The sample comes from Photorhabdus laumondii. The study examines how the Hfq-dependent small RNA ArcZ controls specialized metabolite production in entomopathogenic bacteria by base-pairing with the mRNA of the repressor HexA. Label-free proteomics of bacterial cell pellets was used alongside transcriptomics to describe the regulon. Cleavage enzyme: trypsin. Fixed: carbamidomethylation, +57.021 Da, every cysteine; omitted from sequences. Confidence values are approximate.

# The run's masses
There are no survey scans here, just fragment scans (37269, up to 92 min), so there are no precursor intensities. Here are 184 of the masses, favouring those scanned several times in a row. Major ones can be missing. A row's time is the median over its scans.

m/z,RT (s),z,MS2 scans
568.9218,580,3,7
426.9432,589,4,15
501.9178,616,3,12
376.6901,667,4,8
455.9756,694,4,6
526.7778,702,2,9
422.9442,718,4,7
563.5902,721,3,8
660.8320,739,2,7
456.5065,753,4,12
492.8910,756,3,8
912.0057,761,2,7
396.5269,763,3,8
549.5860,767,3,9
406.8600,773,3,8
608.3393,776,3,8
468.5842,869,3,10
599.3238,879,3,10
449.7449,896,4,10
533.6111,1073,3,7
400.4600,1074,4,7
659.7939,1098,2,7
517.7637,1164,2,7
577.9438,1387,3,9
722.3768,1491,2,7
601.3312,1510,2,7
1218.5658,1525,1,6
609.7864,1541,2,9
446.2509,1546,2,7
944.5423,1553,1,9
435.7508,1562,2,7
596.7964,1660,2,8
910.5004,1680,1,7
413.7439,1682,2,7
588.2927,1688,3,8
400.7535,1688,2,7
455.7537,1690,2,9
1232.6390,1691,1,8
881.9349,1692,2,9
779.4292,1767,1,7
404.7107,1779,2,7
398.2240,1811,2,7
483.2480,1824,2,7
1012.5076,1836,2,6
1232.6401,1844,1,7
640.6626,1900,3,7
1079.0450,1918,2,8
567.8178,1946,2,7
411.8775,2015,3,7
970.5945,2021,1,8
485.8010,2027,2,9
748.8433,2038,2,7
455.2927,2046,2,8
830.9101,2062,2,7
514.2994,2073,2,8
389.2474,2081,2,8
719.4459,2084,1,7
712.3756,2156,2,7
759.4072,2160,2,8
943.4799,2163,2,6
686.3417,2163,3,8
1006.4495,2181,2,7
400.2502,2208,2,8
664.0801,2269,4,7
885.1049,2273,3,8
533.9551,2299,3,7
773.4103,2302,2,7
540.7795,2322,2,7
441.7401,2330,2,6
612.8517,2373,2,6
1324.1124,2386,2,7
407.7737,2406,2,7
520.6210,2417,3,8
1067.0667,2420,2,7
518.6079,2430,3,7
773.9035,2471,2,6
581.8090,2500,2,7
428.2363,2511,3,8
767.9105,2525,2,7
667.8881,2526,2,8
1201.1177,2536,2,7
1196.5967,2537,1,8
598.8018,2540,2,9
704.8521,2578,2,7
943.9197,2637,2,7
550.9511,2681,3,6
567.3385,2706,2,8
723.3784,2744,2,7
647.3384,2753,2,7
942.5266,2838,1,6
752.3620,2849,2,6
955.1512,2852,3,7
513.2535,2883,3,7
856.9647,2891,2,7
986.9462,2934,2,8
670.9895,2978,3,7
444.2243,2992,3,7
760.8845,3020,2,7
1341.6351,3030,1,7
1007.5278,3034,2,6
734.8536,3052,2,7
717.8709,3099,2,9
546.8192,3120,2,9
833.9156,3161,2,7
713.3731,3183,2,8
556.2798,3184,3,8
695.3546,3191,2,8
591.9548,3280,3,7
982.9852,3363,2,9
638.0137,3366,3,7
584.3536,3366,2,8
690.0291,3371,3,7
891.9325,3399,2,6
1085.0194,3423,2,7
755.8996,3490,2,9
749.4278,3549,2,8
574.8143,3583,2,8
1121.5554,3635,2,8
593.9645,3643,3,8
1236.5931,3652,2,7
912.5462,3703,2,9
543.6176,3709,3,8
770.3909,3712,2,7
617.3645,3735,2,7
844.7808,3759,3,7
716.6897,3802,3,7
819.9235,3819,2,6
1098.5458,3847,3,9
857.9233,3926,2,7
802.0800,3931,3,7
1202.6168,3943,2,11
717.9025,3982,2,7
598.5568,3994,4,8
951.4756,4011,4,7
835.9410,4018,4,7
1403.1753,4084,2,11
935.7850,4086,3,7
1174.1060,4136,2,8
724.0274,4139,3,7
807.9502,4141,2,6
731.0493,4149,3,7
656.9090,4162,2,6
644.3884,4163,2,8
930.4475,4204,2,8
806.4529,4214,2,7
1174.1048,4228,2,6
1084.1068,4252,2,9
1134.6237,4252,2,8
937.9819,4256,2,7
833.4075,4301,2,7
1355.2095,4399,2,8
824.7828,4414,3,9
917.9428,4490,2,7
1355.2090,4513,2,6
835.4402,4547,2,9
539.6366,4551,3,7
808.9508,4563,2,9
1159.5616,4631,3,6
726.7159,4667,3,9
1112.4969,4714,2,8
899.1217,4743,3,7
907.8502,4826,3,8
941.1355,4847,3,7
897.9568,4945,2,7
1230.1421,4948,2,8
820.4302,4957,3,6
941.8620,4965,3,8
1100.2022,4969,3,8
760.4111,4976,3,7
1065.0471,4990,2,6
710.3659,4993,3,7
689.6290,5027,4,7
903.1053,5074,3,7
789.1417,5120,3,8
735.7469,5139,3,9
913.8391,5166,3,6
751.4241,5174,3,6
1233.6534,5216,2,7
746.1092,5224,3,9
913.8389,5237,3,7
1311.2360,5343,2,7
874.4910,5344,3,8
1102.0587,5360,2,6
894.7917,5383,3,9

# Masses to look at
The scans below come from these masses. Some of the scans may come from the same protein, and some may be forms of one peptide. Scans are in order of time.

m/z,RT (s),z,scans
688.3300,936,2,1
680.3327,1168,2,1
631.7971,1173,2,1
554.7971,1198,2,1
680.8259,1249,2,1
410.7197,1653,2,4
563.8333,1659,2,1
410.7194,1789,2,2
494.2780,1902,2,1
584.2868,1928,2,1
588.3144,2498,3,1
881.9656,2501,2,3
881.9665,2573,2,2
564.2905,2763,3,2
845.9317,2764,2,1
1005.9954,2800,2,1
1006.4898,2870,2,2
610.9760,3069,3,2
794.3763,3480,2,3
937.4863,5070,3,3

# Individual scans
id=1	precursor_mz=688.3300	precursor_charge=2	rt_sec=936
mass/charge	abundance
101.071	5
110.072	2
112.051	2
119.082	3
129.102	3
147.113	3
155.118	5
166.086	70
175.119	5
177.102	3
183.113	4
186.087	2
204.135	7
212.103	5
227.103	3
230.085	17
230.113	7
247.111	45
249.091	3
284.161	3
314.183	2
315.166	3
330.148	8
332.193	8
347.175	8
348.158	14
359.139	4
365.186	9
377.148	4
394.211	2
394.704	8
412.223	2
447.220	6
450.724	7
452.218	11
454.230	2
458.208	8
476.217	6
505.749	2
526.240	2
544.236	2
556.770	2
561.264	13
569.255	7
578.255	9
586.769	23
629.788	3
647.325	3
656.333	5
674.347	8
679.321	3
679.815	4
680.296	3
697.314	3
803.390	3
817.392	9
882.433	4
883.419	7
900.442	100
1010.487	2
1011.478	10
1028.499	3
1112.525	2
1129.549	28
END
Putative peptide: VM[+15.9949]TQPEINDQGK
Assignment confidence: 99%
Peak annotations:
- y1, 147.11
- y2, 204.14
- y3, 332.19
- y4, 447.22
- y5, 561.26
- y6, 674.35
- y7, 803.39
- y8, 900.44
- y8++, 450.72
- y9, 1028.50
- y10, 1129.55
- b2, 247.11
- b3, 348.16
- b4, 476.22
- y1-H2O, 129.10
- y3-H2O, 314.18
- y3-NH3, 315.17
- y5-NH3, 544.24
- y6-H2O, 656.33
- y8-H2O, 882.43
- y8-NH3, 883.42
- y9-H2O, 1010.49
- y9-NH3, 1011.48
- y9-H2O++, 505.75
- y10-NH3, 1112.53
- y10-NH3++, 556.77
- y11-H2O++, 629.79
- b2-CH4SO, 183.11
- b3-CH4SO, 284.16
- b3-H2O, 330.15
- b4-CH4SO, 412.22
- b4-H2O, 458.21
- p-H2O++, 679.32
- p-NH3++, 679.82
- int. QG, 186.09
- int. TQ-H2O, 212.10
- int. PE, 227.10
- int. TQ, 230.11
- int. M[+15.9949]T, 249.09
- int. M[+15.9949]TQ-H2O, 359.14
- int. M[+15.9949]TQ, 377.15
- int. PEIN, 454.23
- int. PEIND, 569.26
- int. PEINDQ, 697.31
- imm. Q, 101.07

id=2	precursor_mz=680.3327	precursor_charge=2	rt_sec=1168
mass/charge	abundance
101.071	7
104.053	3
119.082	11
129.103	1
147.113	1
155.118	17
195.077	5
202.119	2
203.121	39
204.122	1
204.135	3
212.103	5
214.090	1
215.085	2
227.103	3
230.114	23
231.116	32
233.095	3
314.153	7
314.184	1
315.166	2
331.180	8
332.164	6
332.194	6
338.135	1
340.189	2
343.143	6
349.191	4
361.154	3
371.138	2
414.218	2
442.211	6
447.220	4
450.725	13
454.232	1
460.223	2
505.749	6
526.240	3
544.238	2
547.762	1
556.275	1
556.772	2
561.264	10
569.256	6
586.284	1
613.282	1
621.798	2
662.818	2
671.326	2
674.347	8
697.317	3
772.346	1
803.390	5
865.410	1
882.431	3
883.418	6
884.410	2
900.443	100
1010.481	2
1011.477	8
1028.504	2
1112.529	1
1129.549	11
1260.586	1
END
Against scan 1, the neutral mass is about 15.99 Da lighter. Shared peaks include that scan's y3, y4, y5, y6, y7, y8, y8++ and y10. Shifted by that mass: that scan's b2 to 231.12, b3 to 332.16, b4 to 460.22.
Putative peptide: VMTQPEINDQGK
Assignment confidence: 99%
Peak annotations:
- y1, 147.11
- y2, 204.14
- y3, 332.19
- y4, 447.22
- y5, 561.26
- y6, 674.35
- y7, 803.39
- y8, 900.44
- y8++, 450.73
- y10, 1129.55
- y11, 1260.59
- b2, 231.12
- b3, 332.16
- b4, 460.22
- y1-H2O, 129.10
- y3-H2O, 314.18
- y3-NH3, 315.17
- y5-NH3, 544.24
- y8-H2O, 882.43
- y8-NH3, 883.42
- y9-H2O++, 505.75
- y10-NH3, 1112.53
- y10-H2O++, 556.28
- y11-H2O++, 621.80
- b3-H2O, 314.15
- b4-H2O, 442.21
- a2, 203.12
- p-H2O++, 671.33
- int. TQ-CO, 202.12
- int. TQ-H2O, 212.10
- int. MT-H2O, 215.09
- int. PE, 227.10
- int. TQ, 230.11
- int. MT, 233.10
- int. PEI, 340.19
- int. MTQ-H2O, 343.14
- int. MTQ, 361.15
- int. PEIN, 454.23
- int. PEIND, 569.26
- int. PEINDQ, 697.32
- imm. Q, 101.07
- imm. M, 104.05
- a2 13C, 204.12
- y10-H2O++ 13C, 556.77
- y8-NH3 13C, 884.41

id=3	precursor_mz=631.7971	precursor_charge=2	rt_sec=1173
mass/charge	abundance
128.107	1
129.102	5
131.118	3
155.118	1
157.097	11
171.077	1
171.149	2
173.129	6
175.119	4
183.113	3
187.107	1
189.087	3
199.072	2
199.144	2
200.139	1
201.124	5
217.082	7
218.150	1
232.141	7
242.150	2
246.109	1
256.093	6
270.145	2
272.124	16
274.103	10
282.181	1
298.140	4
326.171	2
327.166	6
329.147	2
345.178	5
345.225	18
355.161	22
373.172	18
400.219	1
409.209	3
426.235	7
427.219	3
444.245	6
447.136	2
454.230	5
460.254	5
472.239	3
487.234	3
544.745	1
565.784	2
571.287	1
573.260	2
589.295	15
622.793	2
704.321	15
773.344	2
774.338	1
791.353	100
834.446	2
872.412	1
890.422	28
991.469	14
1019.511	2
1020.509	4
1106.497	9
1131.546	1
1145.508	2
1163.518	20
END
Putative peptide: VGDTVSDEDIGR
Assignment confidence: 99%
Peak annotations:
- y1, 175.12
- y2, 232.14
- y3, 345.23
- y4, 460.25
- y5, 589.30
- y6, 704.32
- y7, 791.35
- y8, 890.42
- y9, 991.47
- y10, 1106.50
- y11, 1163.52
- b2, 157.10
- b3, 272.12
- b4, 373.17
- b5, 472.24
- y5-H2O, 571.29
- y7-H2O, 773.34
- y8-H2O, 872.41
- y9-H2O++, 487.23
- y10-H2O++, 544.75
- y11-H2O, 1145.51
- y11-H2O++, 573.26
- b4-H2O, 355.16
- b5-H2O, 454.23
- a2, 129.10
- a4, 345.18
- a5, 444.25
- p-H2O++, 622.79
- int. TV-CO, 173.13
- int. TV-H2O, 183.11
- int. VS, 187.11
- int. DT-CO, 189.09
- int. DT-H2O, 199.07
- int. TV, 201.12
- int. DT, 217.08
- int. GDT-H2O, 256.09
- int. GDT, 274.10
- int. SDED, 447.14
- y7-H2O 13C, 774.34

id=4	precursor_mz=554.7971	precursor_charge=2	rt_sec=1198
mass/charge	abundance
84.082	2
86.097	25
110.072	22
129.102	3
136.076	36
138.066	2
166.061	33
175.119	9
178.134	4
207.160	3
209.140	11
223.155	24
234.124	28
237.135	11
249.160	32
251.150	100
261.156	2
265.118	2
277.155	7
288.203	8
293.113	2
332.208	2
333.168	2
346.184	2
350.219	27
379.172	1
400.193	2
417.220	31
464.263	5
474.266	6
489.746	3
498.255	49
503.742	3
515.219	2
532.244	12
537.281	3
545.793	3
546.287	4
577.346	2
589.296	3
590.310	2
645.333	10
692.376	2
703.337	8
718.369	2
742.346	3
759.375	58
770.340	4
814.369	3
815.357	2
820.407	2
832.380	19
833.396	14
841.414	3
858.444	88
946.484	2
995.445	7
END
Putative peptide: LHVNIDAGNR
Assignment confidence: 99%
Peak annotations:
- y1, 175.12
- y3, 346.18
- y4, 417.22
- y5, 532.24
- y6, 645.33
- y7, 759.38
- y8, 858.44
- y9++, 498.26
- b2, 251.15
- b3, 350.22
- b4, 464.26
- b5, 577.35
- b6, 692.38
- y4-NH3, 400.19
- y5-NH3, 515.22
- y7-NH3, 742.35
- y8-NH3, 841.41
- y9-NH3++, 489.75
- b3-H2O, 332.21
- a2, 223.16
- p-H2O++, 545.79
- p-NH3++, 546.29
- int. HV-CO, 209.14
- int. HV, 237.14
- imm. L/I, 86.10
- imm. H, 110.07
Probable co-eluting peptide: LYENDGELR/2 at m/z 554.77, with b2 277.16, y2 288.20, y4 474.27, y5 589.30, y6 703.34, y7 832.38, y8 995.45

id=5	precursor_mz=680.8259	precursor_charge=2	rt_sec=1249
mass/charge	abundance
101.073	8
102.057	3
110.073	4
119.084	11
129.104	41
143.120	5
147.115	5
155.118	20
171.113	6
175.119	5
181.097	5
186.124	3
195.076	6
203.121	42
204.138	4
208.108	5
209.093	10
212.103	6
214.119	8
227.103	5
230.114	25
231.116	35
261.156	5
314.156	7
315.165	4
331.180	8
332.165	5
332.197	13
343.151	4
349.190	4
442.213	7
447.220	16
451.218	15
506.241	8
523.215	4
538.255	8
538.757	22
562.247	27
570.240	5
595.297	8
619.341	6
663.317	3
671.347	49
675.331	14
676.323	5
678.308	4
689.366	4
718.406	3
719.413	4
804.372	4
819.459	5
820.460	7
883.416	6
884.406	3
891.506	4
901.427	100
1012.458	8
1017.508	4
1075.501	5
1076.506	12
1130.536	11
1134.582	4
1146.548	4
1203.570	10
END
Compared with scan 2, the neutral mass is about 0.99 Da heavier. Shared peaks include scan 2's b2, b3, y1, y2, y3 and y4. Moved by the same mass, divided by the ion's charge: that scan's y5 to 562.25, y6 to 675.33, y7 to 804.37, y8 to 901.43, y8++ to 451.22.
Putative peptide: VMTQPEIN[+0.9840]DQGK
Assignment confidence: 99%
Peak annotations:
- y1, 147.12
- y2, 204.14
- y3, 332.20
- y4, 447.22
- y5, 562.25
- y6, 675.33
- y7, 804.37
- y8, 901.43
- y8++, 451.22
- y10, 1130.54
- b2, 231.12
- b3, 332.17
- y1-H2O, 129.10
- y2-H2O, 186.12
- y3-NH3, 315.17
- y8-H2O, 883.42
- y8-NH3, 884.41
- y9-H2O++, 506.24
- b3-H2O, 314.16
- b4-H2O, 442.21
- a2, 203.12
- int. PE-H2O, 209.09
- int. TQ-H2O, 212.10
- int. PE, 227.10
- int. TQ, 230.11
- int. PEIN[+0.9840]D, 570.24
- imm. Q, 101.07
- imm. E, 102.06
- y6 13C, 676.32

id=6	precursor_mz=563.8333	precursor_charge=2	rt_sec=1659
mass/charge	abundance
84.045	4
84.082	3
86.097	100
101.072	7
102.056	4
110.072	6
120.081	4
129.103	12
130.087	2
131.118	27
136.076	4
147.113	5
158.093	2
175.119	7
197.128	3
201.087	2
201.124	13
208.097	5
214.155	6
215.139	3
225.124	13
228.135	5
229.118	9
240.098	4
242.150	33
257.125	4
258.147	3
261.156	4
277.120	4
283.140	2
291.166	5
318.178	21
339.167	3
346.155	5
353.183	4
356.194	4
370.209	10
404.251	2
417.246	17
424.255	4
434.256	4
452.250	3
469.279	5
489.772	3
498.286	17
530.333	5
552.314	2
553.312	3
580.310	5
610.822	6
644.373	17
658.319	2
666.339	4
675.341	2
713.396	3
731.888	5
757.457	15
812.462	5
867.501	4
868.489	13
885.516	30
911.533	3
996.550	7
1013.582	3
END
Putative peptide: IQQINIVGNK
Assignment confidence: 99%
Peak annotations:
- y1, 147.11
- y2, 261.16
- y3, 318.18
- y4, 417.25
- y5, 530.33
- y6, 644.37
- y7, 757.46
- y8, 885.52
- y9, 1013.58
- b2, 242.15
- b3, 370.21
- y1-H2O, 129.10
- y1-NH3, 130.09
- y8-NH3, 868.49
- y9-NH3, 996.55
- b2-NH3, 225.12
- b3-NH3, 353.18
- b5-NH3, 580.31
- a2, 214.16
- int. IN, 228.14
- int. QQ, 257.13
- int. QIN, 356.19
- int. QINI, 469.28
- imm. Q-NH3, 84.05
- imm. K-NH3, 84.08
- imm. L/I, 86.10
- imm. Q, 101.07

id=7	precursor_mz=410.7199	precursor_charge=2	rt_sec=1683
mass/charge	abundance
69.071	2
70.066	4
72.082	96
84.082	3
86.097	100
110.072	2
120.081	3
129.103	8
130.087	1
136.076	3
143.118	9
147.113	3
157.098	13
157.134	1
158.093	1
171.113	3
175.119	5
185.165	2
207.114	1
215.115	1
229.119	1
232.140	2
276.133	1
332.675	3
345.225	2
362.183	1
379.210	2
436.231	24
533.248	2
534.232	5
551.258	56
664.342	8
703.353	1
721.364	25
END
Putative peptide: VGVEFNR
Assignment confidence: 99%
Peak annotations:
- y1, 175.12
- y3, 436.23
- y5, 664.34
- y5++, 332.68
- y6, 721.36
- b2, 157.10
- y1-NH3, 158.09
- y6-H2O, 703.35
- a2, 129.10
- int. VE, 229.12
- imm. V, 72.08
- imm. F, 120.08

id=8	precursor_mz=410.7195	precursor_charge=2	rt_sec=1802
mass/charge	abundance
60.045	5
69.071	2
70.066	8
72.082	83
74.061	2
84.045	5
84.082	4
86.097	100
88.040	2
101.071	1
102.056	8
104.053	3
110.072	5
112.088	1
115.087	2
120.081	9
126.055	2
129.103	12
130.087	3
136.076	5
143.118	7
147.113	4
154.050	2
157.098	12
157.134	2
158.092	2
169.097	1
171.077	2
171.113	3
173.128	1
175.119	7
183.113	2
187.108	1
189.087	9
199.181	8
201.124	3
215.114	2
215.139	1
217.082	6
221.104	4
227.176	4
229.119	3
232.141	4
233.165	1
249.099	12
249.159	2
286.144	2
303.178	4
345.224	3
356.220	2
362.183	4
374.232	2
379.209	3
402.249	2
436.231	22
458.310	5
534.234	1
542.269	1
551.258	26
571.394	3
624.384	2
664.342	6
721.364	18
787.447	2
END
The same precursor as scan 7, but 2 min later. The peaks in common include that scan's b2, y1, y3, y5 and y6.
Putative peptide: VGVEFNR
Assignment confidence: 98%
Peak annotations:
- y1, 175.12
- y3, 436.23
- y5, 664.34
- y6, 721.36
- b2, 157.10
- y1-NH3, 158.09
- a2, 129.10
- int. GVE, 286.14
- imm. V, 72.08
- imm. E-H2O, 84.05
- imm. E, 102.06
- imm. R-NH3, 112.09
- imm. F, 120.08

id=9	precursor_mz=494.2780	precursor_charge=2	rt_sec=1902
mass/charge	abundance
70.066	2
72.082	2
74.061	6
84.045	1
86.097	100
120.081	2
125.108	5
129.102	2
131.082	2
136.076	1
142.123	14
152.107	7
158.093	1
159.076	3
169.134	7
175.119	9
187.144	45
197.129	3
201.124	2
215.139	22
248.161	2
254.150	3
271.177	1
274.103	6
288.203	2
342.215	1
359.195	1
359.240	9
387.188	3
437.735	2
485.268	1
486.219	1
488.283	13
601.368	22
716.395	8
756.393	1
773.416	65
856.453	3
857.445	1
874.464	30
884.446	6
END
Putative peptide: LTGDLEALR
Assignment confidence: 99%
Peak annotations:
- y1, 175.12
- y2, 288.20
- y3, 359.24
- y4, 488.28
- y5, 601.37
- y6, 716.40
- y7, 773.42
- y8, 874.46
- y8++, 437.74
- b2, 215.14
- b4, 387.19
- y1-NH3, 158.09
- y2-NH3, 271.18
- y3-NH3, 342.22
- y7-NH3, 756.39
- y8-H2O, 856.45
- y8-NH3, 857.45
- b2-H2O, 197.13
- b3-H2O, 254.15
- a2, 187.14
- a4, 359.20
- p-H2O++, 485.27
- int. TG-CO, 131.08
- int. TG, 159.08
- int. TGD, 274.10
- imm. T, 74.06
- imm. E-H2O, 84.05
- imm. L/I, 86.10

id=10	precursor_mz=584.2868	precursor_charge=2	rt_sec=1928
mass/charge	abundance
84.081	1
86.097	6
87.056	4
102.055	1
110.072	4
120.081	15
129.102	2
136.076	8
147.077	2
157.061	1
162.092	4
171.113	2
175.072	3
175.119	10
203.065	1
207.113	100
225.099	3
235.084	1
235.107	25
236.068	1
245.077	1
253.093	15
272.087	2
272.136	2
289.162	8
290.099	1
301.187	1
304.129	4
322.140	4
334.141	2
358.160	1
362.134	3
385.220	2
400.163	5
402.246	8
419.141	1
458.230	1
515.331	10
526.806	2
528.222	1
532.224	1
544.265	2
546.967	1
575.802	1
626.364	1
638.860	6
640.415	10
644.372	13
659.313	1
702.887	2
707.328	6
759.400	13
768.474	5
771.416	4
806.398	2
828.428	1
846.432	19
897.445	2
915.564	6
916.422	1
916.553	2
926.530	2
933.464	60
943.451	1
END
Putative peptide: SFSSDELLNR
Assignment confidence: 99%
Peak annotations:
- y1, 175.12
- y2, 289.16
- y3, 402.25
- y4, 515.33
- y5, 644.37
- y6, 759.40
- y7, 846.43
- y8, 933.46
- b2, 235.11
- b3, 322.14
- y2-NH3, 272.14
- y3-NH3, 385.22
- y5-H2O, 626.36
- y7-H2O, 828.43
- y8-H2O++, 458.23
- b3-H2O, 304.13
- a2, 207.11
- int. SS-CO, 147.08
- int. SS-H2O, 157.06
- int. SS, 175.07
- int. SD, 203.07
- int. DE, 245.08
- int. SSD-H2O, 272.09
- int. SSD, 290.10
- int. DEL, 358.16
- int. SSDE, 419.14
- imm. L/I, 86.10
- imm. N, 87.06
- imm. E, 102.06
- imm. F, 120.08

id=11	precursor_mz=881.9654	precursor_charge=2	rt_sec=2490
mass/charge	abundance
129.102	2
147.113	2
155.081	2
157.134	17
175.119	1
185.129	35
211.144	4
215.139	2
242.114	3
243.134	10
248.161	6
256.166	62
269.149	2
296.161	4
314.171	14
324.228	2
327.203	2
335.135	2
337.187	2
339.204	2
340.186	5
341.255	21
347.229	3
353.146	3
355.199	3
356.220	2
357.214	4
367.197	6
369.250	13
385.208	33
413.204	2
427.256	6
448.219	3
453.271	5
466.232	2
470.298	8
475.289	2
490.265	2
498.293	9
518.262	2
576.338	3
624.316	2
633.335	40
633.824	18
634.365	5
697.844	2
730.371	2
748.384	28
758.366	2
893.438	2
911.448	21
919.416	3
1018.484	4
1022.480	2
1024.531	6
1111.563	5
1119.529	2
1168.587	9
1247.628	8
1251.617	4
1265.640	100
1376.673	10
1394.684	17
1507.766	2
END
Putative peptide: LAAIEPGSLYN[+0.9840]GTQVTK
Assignment confidence: 85%
Peak annotations:
- y1, 147.11
- y2, 248.16
- y3, 347.23
- y4, 475.29
- y5, 576.34
- y7, 748.38
- y8, 911.45
- y9, 1024.53
- y10, 1111.56
- y11, 1168.59
- y12, 1265.64
- y13, 1394.68
- y13++, 697.84
- y14, 1507.77
- b2, 185.13
- b3, 256.17
- b4, 369.25
- b5, 498.29
- y1-H2O, 129.10
- y7-H2O, 730.37
- y8-H2O, 893.44
- y12-H2O, 1247.63
- y12-H2O++, 624.32
- y13-H2O, 1376.67
- a2, 157.13
- a4, 341.26
- a5, 470.30
- int. PG, 155.08
- int. IE-CO, 215.14
- int. PGS, 242.11
- int. IE, 243.13
- int. AIE-H2O, 296.16
- int. AIE, 314.17
- int. IEP, 340.19
- int. PGSL, 355.20
- int. AAIE, 385.21
- int. PGSLY, 518.26

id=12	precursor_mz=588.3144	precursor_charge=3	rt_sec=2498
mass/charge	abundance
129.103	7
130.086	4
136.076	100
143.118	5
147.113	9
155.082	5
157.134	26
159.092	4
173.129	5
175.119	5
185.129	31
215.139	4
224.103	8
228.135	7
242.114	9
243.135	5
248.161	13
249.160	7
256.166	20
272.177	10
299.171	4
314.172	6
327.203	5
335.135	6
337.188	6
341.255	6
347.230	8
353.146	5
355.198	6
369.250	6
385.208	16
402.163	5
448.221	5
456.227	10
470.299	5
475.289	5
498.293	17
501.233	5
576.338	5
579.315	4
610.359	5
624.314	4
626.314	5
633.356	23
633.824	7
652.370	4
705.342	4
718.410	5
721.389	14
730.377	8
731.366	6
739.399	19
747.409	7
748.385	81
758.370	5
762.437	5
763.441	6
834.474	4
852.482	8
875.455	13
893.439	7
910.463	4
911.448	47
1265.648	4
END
The same neutral mass as scan 11, in a different charge state and at about the same time. The peaks in common include that scan's y1, y2, y3, y4, y5, y7, y8 and y12.
Putative peptide: LAAIEPGSLYN[+0.9840]GTQVTK
Assignment confidence: 99%
Peak annotations:
- y1, 147.11
- y2, 248.16
- y3, 347.23
- y4, 475.29
- y5, 576.34
- y6, 633.36
- y7, 748.39
- y8, 911.45
- y8++, 456.23
- y12, 1265.65
- b2, 185.13
- b3, 256.17
- b4, 369.25
- b5, 498.29
- b7, 652.37
- b8, 739.40
- b9, 852.48
- y1-H2O, 129.10
- y1-NH3, 130.09
- y7-H2O, 730.38
- y8-H2O, 893.44
- y12-H2O++, 624.31
- b8-H2O, 721.39
- b9-H2O, 834.47
- a2, 157.13
- a4, 341.26
- a5, 470.30
- int. PG, 155.08
- int. IE-CO, 215.14
- int. PGS-H2O, 224.10
- int. QV, 228.14
- int. PGS, 242.11
- int. IE, 243.14
- int. AIE, 314.17
- int. PGSL, 355.20
- int. AAIE, 385.21
- int. N[+0.9840]GTQ, 402.16
- imm. Y, 136.08

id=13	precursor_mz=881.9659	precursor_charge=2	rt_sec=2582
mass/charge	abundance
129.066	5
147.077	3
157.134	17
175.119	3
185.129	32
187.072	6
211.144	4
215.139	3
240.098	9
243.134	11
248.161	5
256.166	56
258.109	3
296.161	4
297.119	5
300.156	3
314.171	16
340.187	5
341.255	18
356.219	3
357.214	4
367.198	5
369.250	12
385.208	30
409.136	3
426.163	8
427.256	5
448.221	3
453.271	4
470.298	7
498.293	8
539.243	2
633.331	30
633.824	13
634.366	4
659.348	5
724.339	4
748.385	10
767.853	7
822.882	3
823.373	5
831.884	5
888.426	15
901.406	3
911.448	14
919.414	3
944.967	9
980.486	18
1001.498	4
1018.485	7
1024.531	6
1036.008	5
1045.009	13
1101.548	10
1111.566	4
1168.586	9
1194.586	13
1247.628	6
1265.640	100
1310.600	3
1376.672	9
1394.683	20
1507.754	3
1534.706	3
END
The same precursor as scan 11, but 2 min later. Shared peaks include scan 11's y7, y8, y9, y10, y11, y12, y13 and y14.
Putative peptide: LAAIEPGSLYN[+0.9840]GTQVTK
Assignment confidence: 85%
Peak annotations:
- y2, 248.16
- y7, 748.39
- y8, 911.45
- y9, 1024.53
- y10, 1111.57
- y11, 1168.59
- y12, 1265.64
- y13, 1394.68
- y14, 1507.75
- b2, 185.13
- b3, 256.17
- b4, 369.25
- b5, 498.29
- y12-H2O, 1247.63
- y13-H2O, 1376.67
- a2, 157.13
- a4, 341.26
- a5, 470.30
- int. IE-CO, 215.14
- int. IE, 243.13
- int. AIE-H2O, 296.16
- int. AIE, 314.17
- int. IEP, 340.19
- int. AAIE, 385.21

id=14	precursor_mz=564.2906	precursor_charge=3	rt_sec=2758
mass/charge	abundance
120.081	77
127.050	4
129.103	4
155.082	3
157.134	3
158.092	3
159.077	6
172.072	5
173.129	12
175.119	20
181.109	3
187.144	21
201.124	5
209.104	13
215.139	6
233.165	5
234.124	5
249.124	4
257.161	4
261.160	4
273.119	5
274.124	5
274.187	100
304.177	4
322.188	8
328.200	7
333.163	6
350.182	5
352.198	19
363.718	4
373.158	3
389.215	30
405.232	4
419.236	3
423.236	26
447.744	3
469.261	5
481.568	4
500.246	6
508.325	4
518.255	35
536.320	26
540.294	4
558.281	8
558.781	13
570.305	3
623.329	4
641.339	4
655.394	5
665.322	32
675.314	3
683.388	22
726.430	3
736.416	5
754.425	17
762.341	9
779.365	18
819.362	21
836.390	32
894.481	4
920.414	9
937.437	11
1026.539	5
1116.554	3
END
Putative peptide: TIHALFATGNFEDVR
Assignment confidence: 99%
Peak annotations:
- y1, 175.12
- y2, 274.19
- y3, 389.22
- y4, 518.26
- y5, 665.32
- y5++, 333.16
- y6, 779.37
- y7, 836.39
- y8, 937.44
- b2, 215.14
- b3, 352.20
- b4, 423.24
- b5, 536.32
- b6, 683.39
- b7, 754.43
- b10, 1026.54
- y1-NH3, 158.09
- y2-NH3, 257.16
- y4-H2O, 500.25
- y6-NH3, 762.34
- y7-NH3, 819.36
- y8-NH3, 920.41
- b7-H2O, 736.42
- b8-H2O++, 419.24
- b9-H2O, 894.48
- b9-H2O++, 447.74
- a2, 187.14
- a5, 508.33
- a6, 655.39
- a7, 726.43
- int. TG, 159.08
- int. GN, 172.07
- int. HA-CO, 181.11
- int. HA, 209.10
- int. LF-CO, 233.17
- int. LF, 261.16
- int. TGN, 273.12
- int. IHA, 322.19
- int. HALF, 469.26
- imm. F, 120.08

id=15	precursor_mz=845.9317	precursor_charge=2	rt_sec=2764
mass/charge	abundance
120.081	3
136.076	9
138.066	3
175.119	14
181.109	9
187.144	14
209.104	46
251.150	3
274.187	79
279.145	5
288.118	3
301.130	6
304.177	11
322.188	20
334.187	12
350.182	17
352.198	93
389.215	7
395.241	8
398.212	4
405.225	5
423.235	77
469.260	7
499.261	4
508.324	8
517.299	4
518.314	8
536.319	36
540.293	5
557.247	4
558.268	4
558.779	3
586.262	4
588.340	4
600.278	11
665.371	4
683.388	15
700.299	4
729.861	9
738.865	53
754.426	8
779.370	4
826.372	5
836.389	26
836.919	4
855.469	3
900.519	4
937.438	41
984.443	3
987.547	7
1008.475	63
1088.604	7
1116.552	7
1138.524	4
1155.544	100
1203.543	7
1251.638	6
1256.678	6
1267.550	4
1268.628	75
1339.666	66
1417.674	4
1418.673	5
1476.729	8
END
The same neutral mass as scan 14, at another charge and at about the same time. Shared peaks include that scan's b6, b7, y1, y2, y3, y6, y7 and y8.
Putative peptide: TIHALFATGNFEDVR
Assignment confidence: 99%
Peak annotations:
- y1, 175.12
- y2, 274.19
- y3, 389.22
- y6, 779.37
- y7, 836.39
- y8, 937.44
- y9, 1008.48
- y10, 1155.54
- y11, 1268.63
- y12, 1339.67
- y13, 1476.73
- y13++, 738.87
- b3, 352.20
- b4, 423.24
- b5, 536.32
- b6, 683.39
- b7, 754.43
- b8, 855.47
- b13, 1417.67
- y10-NH3, 1138.52
- y13-H2O++, 729.86
- b3-H2O, 334.19
- b4-H2O, 405.23
- b5-H2O, 518.31
- b6-H2O, 665.37
- a2, 187.14
- a4, 395.24
- a5, 508.32
- p-H2O++, 836.92
- int. HA-CO, 181.11
- int. HA, 209.10
- int. IH, 251.15
- int. IHA, 322.19
- int. HALF, 469.26
- imm. F, 120.08
- b13 13C, 1418.67

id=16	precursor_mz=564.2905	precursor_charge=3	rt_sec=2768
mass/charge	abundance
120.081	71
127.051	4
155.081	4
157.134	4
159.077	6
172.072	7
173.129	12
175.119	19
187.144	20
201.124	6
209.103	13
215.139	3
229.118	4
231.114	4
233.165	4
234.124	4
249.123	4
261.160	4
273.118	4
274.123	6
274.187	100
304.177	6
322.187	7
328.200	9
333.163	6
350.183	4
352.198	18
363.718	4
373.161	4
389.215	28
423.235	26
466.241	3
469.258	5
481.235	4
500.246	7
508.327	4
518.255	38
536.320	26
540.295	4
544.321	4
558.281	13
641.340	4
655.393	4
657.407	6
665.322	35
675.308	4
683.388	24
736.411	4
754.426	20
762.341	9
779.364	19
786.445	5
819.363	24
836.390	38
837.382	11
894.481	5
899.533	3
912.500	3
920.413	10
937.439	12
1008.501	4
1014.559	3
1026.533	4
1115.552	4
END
The same precursor as scan 14 and at about the same time. Shared peaks include that scan's y2, y3, y4, y5, y5++, y6, y7 and y8.
Putative peptide: TIHALFATGNFEDVR
Assignment confidence: 99%
Peak annotations:
- y1, 175.12
- y2, 274.19
- y3, 389.22
- y4, 518.26
- y5, 665.32
- y5++, 333.16
- y6, 779.36
- y7, 836.39
- y8, 937.44
- b2, 215.14
- b3, 352.20
- b4, 423.24
- b5, 536.32
- b6, 683.39
- b7, 754.43
- b9, 912.50
- b10, 1026.53
- y4-H2O, 500.25
- y6-NH3, 762.34
- y7-NH3, 819.36
- y8-NH3, 920.41
- b7-H2O, 736.41
- b9-H2O, 894.48
- a2, 187.14
- a5, 508.33
- a6, 655.39
- p-H2O+++, 558.28
- int. TG, 159.08
- int. GN, 172.07
- int. HA, 209.10
- int. LF-CO, 233.17
- int. LF, 261.16
- int. TGN, 273.12
- int. IHA, 322.19
- int. HALF, 469.26
- imm. F, 120.08
- y7 13C, 837.38

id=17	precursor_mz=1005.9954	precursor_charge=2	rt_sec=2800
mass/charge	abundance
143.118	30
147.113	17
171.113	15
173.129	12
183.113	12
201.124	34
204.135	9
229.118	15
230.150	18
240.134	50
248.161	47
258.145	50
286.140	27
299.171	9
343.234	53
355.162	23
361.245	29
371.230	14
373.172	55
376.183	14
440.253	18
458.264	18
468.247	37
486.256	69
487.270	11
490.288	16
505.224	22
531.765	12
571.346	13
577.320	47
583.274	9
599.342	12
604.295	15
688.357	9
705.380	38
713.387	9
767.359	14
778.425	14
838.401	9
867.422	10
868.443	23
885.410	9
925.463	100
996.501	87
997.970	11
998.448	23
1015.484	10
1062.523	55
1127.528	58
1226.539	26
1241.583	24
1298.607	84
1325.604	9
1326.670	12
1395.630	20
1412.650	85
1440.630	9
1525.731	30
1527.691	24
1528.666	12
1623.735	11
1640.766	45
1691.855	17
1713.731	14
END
Putative peptide: ISGIDLNGNMAGYQSEITK
Assignment confidence: 99%
Peak annotations:
- y1, 147.11
- y2, 248.16
- y3, 361.25
- y4, 490.29
- y5, 577.32
- y6, 705.38
- y7, 868.44
- y8, 925.46
- y9, 996.50
- y11, 1241.58
- y12, 1298.61
- y13, 1412.65
- y14, 1525.73
- y15, 1640.77
- b2, 201.12
- b3, 258.15
- b4, 371.23
- b5, 486.26
- b6, 599.34
- b7, 713.39
- b10, 1015.48
- y3-H2O, 343.23
- y6-NH3, 688.36
- y13-NH3, 1395.63
- y15-NH3, 1623.74
- b2-H2O, 183.11
- b3-H2O, 240.13
- b5-H2O, 468.25
- b9-NH3, 867.42
- a2, 173.13
- a3, 230.15
- a5, 458.26
- a6, 571.35
- int. GI-CO, 143.12
- int. GI, 171.11
- int. ID, 229.12
- int. GID, 286.14
- int. SGID, 373.17

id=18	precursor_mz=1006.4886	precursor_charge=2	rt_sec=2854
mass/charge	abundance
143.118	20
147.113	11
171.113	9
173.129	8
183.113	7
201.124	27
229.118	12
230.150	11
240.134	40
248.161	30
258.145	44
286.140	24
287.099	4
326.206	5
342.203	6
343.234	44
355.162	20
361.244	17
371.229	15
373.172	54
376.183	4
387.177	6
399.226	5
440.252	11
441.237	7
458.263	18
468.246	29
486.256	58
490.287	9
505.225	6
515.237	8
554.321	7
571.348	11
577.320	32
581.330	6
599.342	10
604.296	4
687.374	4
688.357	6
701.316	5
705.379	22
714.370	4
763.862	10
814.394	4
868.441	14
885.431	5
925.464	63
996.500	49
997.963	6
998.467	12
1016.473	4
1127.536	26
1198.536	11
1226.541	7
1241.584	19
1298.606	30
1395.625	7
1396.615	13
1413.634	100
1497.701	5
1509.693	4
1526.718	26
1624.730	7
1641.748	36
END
Relative to scan 17, this peptide measures about 0.99 Da heavier. Shared peaks include that scan's y4, y5, y6, y7, y8, y9, y11 and y12. Shifted by that mass: scan 17's b7 to 714.37, b10 to 1016.47, y13 to 1413.63, y14 to 1526.72, y15 to 1641.75.
Putative peptide: ISGIDLN[+0.9840]GNMAGYQSEITK
Assignment confidence: 99%
Peak annotations:
- y1, 147.11
- y2, 248.16
- y3, 361.24
- y4, 490.29
- y5, 577.32
- y6, 705.38
- y7, 868.44
- y8, 925.46
- y9, 996.50
- y10, 1127.54
- y11, 1241.58
- y12, 1298.61
- y13, 1413.63
- y14, 1526.72
- y14++, 763.86
- y15, 1641.75
- b2, 201.12
- b3, 258.15
- b4, 371.23
- b5, 486.26
- b6, 599.34
- b7, 714.37
- b9, 885.43
- b10, 1016.47
- y3-H2O, 343.23
- y6-H2O, 687.37
- y6-NH3, 688.36
- y13-H2O, 1395.63
- y13-NH3, 1396.62
- y14-NH3, 1509.69
- y15-NH3, 1624.73
- b2-H2O, 183.11
- b3-H2O, 240.13
- b5-H2O, 468.25
- b6-H2O, 581.33
- b10-H2O, 998.47
- a2, 173.13
- a3, 230.15
- a5, 458.26
- a6, 571.35
- int. GI-CO, 143.12
- int. GI, 171.11
- int. ID, 229.12
- int. GID, 286.14
- int. N[+0.9840]GN, 287.10
- int. IDL, 342.20
- int. SGID, 373.17
- int. GIDL, 399.23

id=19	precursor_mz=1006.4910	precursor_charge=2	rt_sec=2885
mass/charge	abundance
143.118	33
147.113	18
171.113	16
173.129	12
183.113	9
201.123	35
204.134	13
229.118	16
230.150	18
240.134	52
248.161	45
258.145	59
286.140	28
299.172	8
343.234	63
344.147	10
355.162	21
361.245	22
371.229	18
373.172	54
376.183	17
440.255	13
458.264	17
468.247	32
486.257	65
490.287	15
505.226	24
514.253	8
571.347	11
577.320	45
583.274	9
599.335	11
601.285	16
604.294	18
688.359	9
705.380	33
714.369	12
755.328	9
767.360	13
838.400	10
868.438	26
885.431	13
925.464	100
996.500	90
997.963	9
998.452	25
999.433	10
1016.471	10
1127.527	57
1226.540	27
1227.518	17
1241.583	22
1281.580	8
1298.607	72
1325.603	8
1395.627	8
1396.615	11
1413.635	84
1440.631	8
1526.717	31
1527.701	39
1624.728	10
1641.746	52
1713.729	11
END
Same precursor as scan 18. Shared peaks include scan 18's y7, y8, y9, y11, y12, y13, y14 and y15.
Putative peptide: ISGIDLN[+0.9840]GNMAGYQSEITK
Assignment confidence: 99%
Peak annotations:
- y1, 147.11
- y2, 248.16
- y3, 361.25
- y4, 490.29
- y5, 577.32
- y6, 705.38
- y7, 868.44
- y8, 925.46
- y9, 996.50
- y11, 1241.58
- y12, 1298.61
- y13, 1413.64
- y14, 1526.72
- y15, 1641.75
- b2, 201.12
- b3, 258.15
- b4, 371.23
- b5, 486.26
- b6, 599.34
- b7, 714.37
- b9, 885.43
- b10, 1016.47
- y3-H2O, 343.23
- y6-NH3, 688.36
- y12-NH3, 1281.58
- y13-H2O, 1395.63
- y13-NH3, 1396.62
- y15-NH3, 1624.73
- b2-H2O, 183.11
- b3-H2O, 240.13
- b5-H2O, 468.25
- a2, 173.13
- a3, 230.15
- a5, 458.26
- a6, 571.35
- int. GI-CO, 143.12
- int. GI, 171.11
- int. ID, 229.12
- int. GID, 286.14
- int. DLN[+0.9840], 344.15
- int. SGID, 373.17
- y14 13C, 1527.70

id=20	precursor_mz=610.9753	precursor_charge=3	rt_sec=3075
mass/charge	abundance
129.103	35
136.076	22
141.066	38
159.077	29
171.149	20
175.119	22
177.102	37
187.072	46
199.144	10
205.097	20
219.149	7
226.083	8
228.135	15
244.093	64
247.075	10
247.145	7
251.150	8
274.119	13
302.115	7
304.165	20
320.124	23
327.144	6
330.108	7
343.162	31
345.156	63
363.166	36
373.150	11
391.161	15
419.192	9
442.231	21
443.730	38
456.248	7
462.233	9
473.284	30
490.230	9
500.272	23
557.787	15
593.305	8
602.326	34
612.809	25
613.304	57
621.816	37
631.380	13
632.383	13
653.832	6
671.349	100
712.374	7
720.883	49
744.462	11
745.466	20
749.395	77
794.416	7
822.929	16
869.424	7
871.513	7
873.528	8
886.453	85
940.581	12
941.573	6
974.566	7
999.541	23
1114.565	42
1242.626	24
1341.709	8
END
Putative peptide: ADGFVVQDIHFEGLQR
Assignment confidence: 99%
Peak annotations:
- y1, 175.12
- y4, 473.28
- y5, 602.33
- y6, 749.40
- y7, 886.45
- y7++, 443.73
- y8, 999.54
- y8++, 500.27
- y9, 1114.57
- y9++, 557.79
- y10, 1242.63
- y10++, 621.82
- y11++, 671.35
- y12++, 720.88
- y13++, 794.42
- y14++, 822.93
- b2, 187.07
- b3, 244.09
- b4, 391.16
- b5, 490.23
- y7-NH3, 869.42
- y10-H2O++, 612.81
- y10-NH3++, 613.30
- y12-NH3++, 712.37
- b3-H2O, 226.08
- b4-H2O, 373.15
- a2, 159.08
- a4, 363.17
- a5, 462.23
- int. VV-CO, 171.15
- int. GF-CO, 177.10
- int. VV, 199.14
- int. GF, 205.10
- int. FV-CO, 219.15
- int. VQ, 228.14
- int. FV, 247.15
- int. IH, 251.15
- int. GFV, 304.17
- int. DGF, 320.12
- int. VQD, 343.16
- int. DGFV, 419.19
- int. VVQD, 442.23
- int. VQDI, 456.25

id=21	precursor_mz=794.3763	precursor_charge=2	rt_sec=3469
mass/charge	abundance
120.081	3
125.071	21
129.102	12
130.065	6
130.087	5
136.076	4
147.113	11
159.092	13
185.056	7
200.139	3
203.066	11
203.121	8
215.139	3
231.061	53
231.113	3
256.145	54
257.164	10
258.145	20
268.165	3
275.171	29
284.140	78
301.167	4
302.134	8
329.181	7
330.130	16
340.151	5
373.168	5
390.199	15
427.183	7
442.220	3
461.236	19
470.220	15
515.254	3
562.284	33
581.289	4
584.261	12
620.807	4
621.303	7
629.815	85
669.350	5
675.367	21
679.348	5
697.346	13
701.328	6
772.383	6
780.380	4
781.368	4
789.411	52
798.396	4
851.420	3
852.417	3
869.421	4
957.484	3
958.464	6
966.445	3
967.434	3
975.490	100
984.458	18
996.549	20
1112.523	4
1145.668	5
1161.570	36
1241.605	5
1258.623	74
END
Putative peptide: DDVPWWNLTADQK
Assignment confidence: 99%
Peak annotations:
- y1, 147.11
- y2, 275.17
- y3, 390.20
- y4, 461.24
- y5, 562.28
- y6, 675.37
- y7, 789.41
- y8, 975.49
- y9, 1161.57
- y9++, 581.29
- y10, 1258.62
- y10++, 629.82
- y11++, 679.35
- b2, 231.06
- b3, 330.13
- b4, 427.18
- y1-H2O, 129.10
- y1-NH3, 130.09
- y2-H2O, 257.16
- y2-NH3, 258.15
- y3-NH3, 373.17
- y6-H2O++, 329.18
- y7-NH3, 772.38
- y8-H2O, 957.48
- y8-NH3, 958.46
- y10-NH3, 1241.61
- y10-H2O++, 620.81
- y10-NH3++, 621.30
- a2, 203.07
- a3, 302.13
- int. LT, 215.14
- int. PW-CO, 256.15
- int. PW, 284.14
- int. PWW, 470.22
- int. WNLT, 515.25
- int. PWWN, 584.26
- int. PWWNL, 697.35
- int. PWWNLT, 798.40
- imm. W, 159.09

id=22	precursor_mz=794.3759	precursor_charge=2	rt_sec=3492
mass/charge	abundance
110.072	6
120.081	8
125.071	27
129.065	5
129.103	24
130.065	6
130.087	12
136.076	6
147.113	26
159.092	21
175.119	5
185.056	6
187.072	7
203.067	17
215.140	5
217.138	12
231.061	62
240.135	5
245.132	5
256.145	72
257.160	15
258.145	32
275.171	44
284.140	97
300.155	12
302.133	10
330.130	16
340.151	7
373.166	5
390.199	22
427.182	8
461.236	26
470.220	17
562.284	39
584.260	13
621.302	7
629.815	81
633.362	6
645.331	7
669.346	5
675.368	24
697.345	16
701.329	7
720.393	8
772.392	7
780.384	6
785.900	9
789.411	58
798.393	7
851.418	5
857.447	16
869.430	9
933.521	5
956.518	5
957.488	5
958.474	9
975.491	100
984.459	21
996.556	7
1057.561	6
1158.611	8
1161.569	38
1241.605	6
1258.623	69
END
The same precursor as scan 21 and at about the same time. Recurring here: scan 21's y4, y5, y6, y7, y8, y9, y10 and y10++.
Putative peptide: DDVPWWNLTADQK
Assignment confidence: 99%
Peak annotations:
- y1, 147.11
- y2, 275.17
- y3, 390.20
- y4, 461.24
- y5, 562.28
- y6, 675.37
- y7, 789.41
- y8, 975.49
- y9, 1161.57
- y10, 1258.62
- y10++, 629.82
- b2, 231.06
- b3, 330.13
- b4, 427.18
- y1-H2O, 129.10
- y1-NH3, 130.09
- y2-H2O, 257.16
- y2-NH3, 258.15
- y7-NH3, 772.39
- y8-H2O, 957.49
- y10-NH3, 1241.61
- y10-NH3++, 621.30
- a2, 203.07
- a3, 302.13
- int. AD, 187.07
- int. LT, 215.14
- int. PW-CO, 256.15
- int. PW, 284.14
- int. WW, 373.17
- int. PWW, 470.22
- int. PWWN, 584.26
- int. PWWNL, 697.35
- int. PWWNLT, 798.39
- imm. W, 159.09

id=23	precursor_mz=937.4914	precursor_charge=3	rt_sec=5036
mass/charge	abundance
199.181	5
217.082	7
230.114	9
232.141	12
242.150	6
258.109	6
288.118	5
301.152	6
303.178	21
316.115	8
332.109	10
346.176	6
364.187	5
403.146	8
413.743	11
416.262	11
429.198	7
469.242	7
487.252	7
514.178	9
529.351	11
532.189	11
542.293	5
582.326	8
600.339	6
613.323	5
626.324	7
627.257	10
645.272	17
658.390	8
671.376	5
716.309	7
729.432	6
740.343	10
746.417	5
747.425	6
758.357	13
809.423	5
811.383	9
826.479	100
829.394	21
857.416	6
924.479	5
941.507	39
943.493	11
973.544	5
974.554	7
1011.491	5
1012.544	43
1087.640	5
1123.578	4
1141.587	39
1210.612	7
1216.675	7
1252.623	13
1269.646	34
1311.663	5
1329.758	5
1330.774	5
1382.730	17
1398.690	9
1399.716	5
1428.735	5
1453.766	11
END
Putative peptide: SEDAELLALSVTQALQEADPAELIAGR
Assignment confidence: 90%
Peak annotations:
- y2, 232.14
- y3, 303.18
- y4, 416.26
- y5, 529.35
- y6, 658.39
- y7, 729.43
- y8, 826.48
- y8++, 413.74
- y9, 941.51
- y10, 1012.54
- y11, 1141.59
- y12, 1269.65
- y13, 1382.73
- y14, 1453.77
- b2, 217.08
- b3, 332.11
- b4, 403.15
- b5, 532.19
- b6, 645.27
- b7, 758.36
- b8, 829.39
- b14, 1428.74
- y11-H2O, 1123.58
- y12-NH3, 1252.62
- y12-H2O++, 626.32
- b5-H2O, 514.18
- b6-H2O, 627.26
- b7-H2O, 740.34
- b8-H2O, 811.38
- int. TQ, 230.11
- int. LQ, 242.15
- int. QE, 258.11
- int. TQA, 301.15
- int. EDA, 316.12
- int. DAEL, 429.20

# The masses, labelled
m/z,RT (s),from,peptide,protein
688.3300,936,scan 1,VM[+15.9949]TQPEINDQGK,bamA
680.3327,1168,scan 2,VMTQPEINDQGK,bamA
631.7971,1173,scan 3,VGDTVSDEDIGR,bamA
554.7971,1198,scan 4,LHVNIDAGNR,bamA
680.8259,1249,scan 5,VMTQPEIN[+0.9840]DQGK,bamA
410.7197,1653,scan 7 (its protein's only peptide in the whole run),VGVEFNR,Lipoprotein (A0A6L9JP06) (rests on one peptide)
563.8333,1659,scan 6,IQQINIVGNK,bamA
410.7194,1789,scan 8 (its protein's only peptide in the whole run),VGVEFNR,Lipoprotein (A0A6L9JP06) (rests on one peptide)
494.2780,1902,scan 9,LTGDLEALR,bamA
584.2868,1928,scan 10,SFSSDELLNR,bamA
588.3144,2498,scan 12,LAAIEPGSLYN[+0.9840]GTQVTK,bamA
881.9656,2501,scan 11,LAAIEPGSLYN[+0.9840]GTQVTK,bamA
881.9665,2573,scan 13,LAAIEPGSLYN[+0.9840]GTQVTK,bamA
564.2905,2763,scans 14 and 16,TIHALFATGNFEDVR,bamA
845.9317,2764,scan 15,TIHALFATGNFEDVR,bamA
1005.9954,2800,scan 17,ISGIDLNGNMAGYQSEITK,bamA
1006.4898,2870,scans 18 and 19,ISGIDLN[+0.9840]GNMAGYQSEITK,bamA
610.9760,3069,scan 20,ADGFVVQDIHFEGLQR,bamA
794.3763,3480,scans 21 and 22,DDVPWWNLTADQK,bamA
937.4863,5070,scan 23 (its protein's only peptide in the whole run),SEDAELLALSVTQALQEADPAELIAGR,DUF4123 domain-containing protein (A0A6L9JVH4) (rests on one peptide)

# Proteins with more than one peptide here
- Scans 1, 2, 3, 4, 5, 6, 9, 10, 11, 12, 13, 14, 15, 16, 17, 18, 19, 20, 21 and 22: 11 peptides of Outer membrane protein assembly factor BamA (bamA, Q7N8N9). These scans cover residues 21-36, 50-76, 177-196, 201-213, 219-227, 268-303, 322-333 and 337-346 of its 797 residues.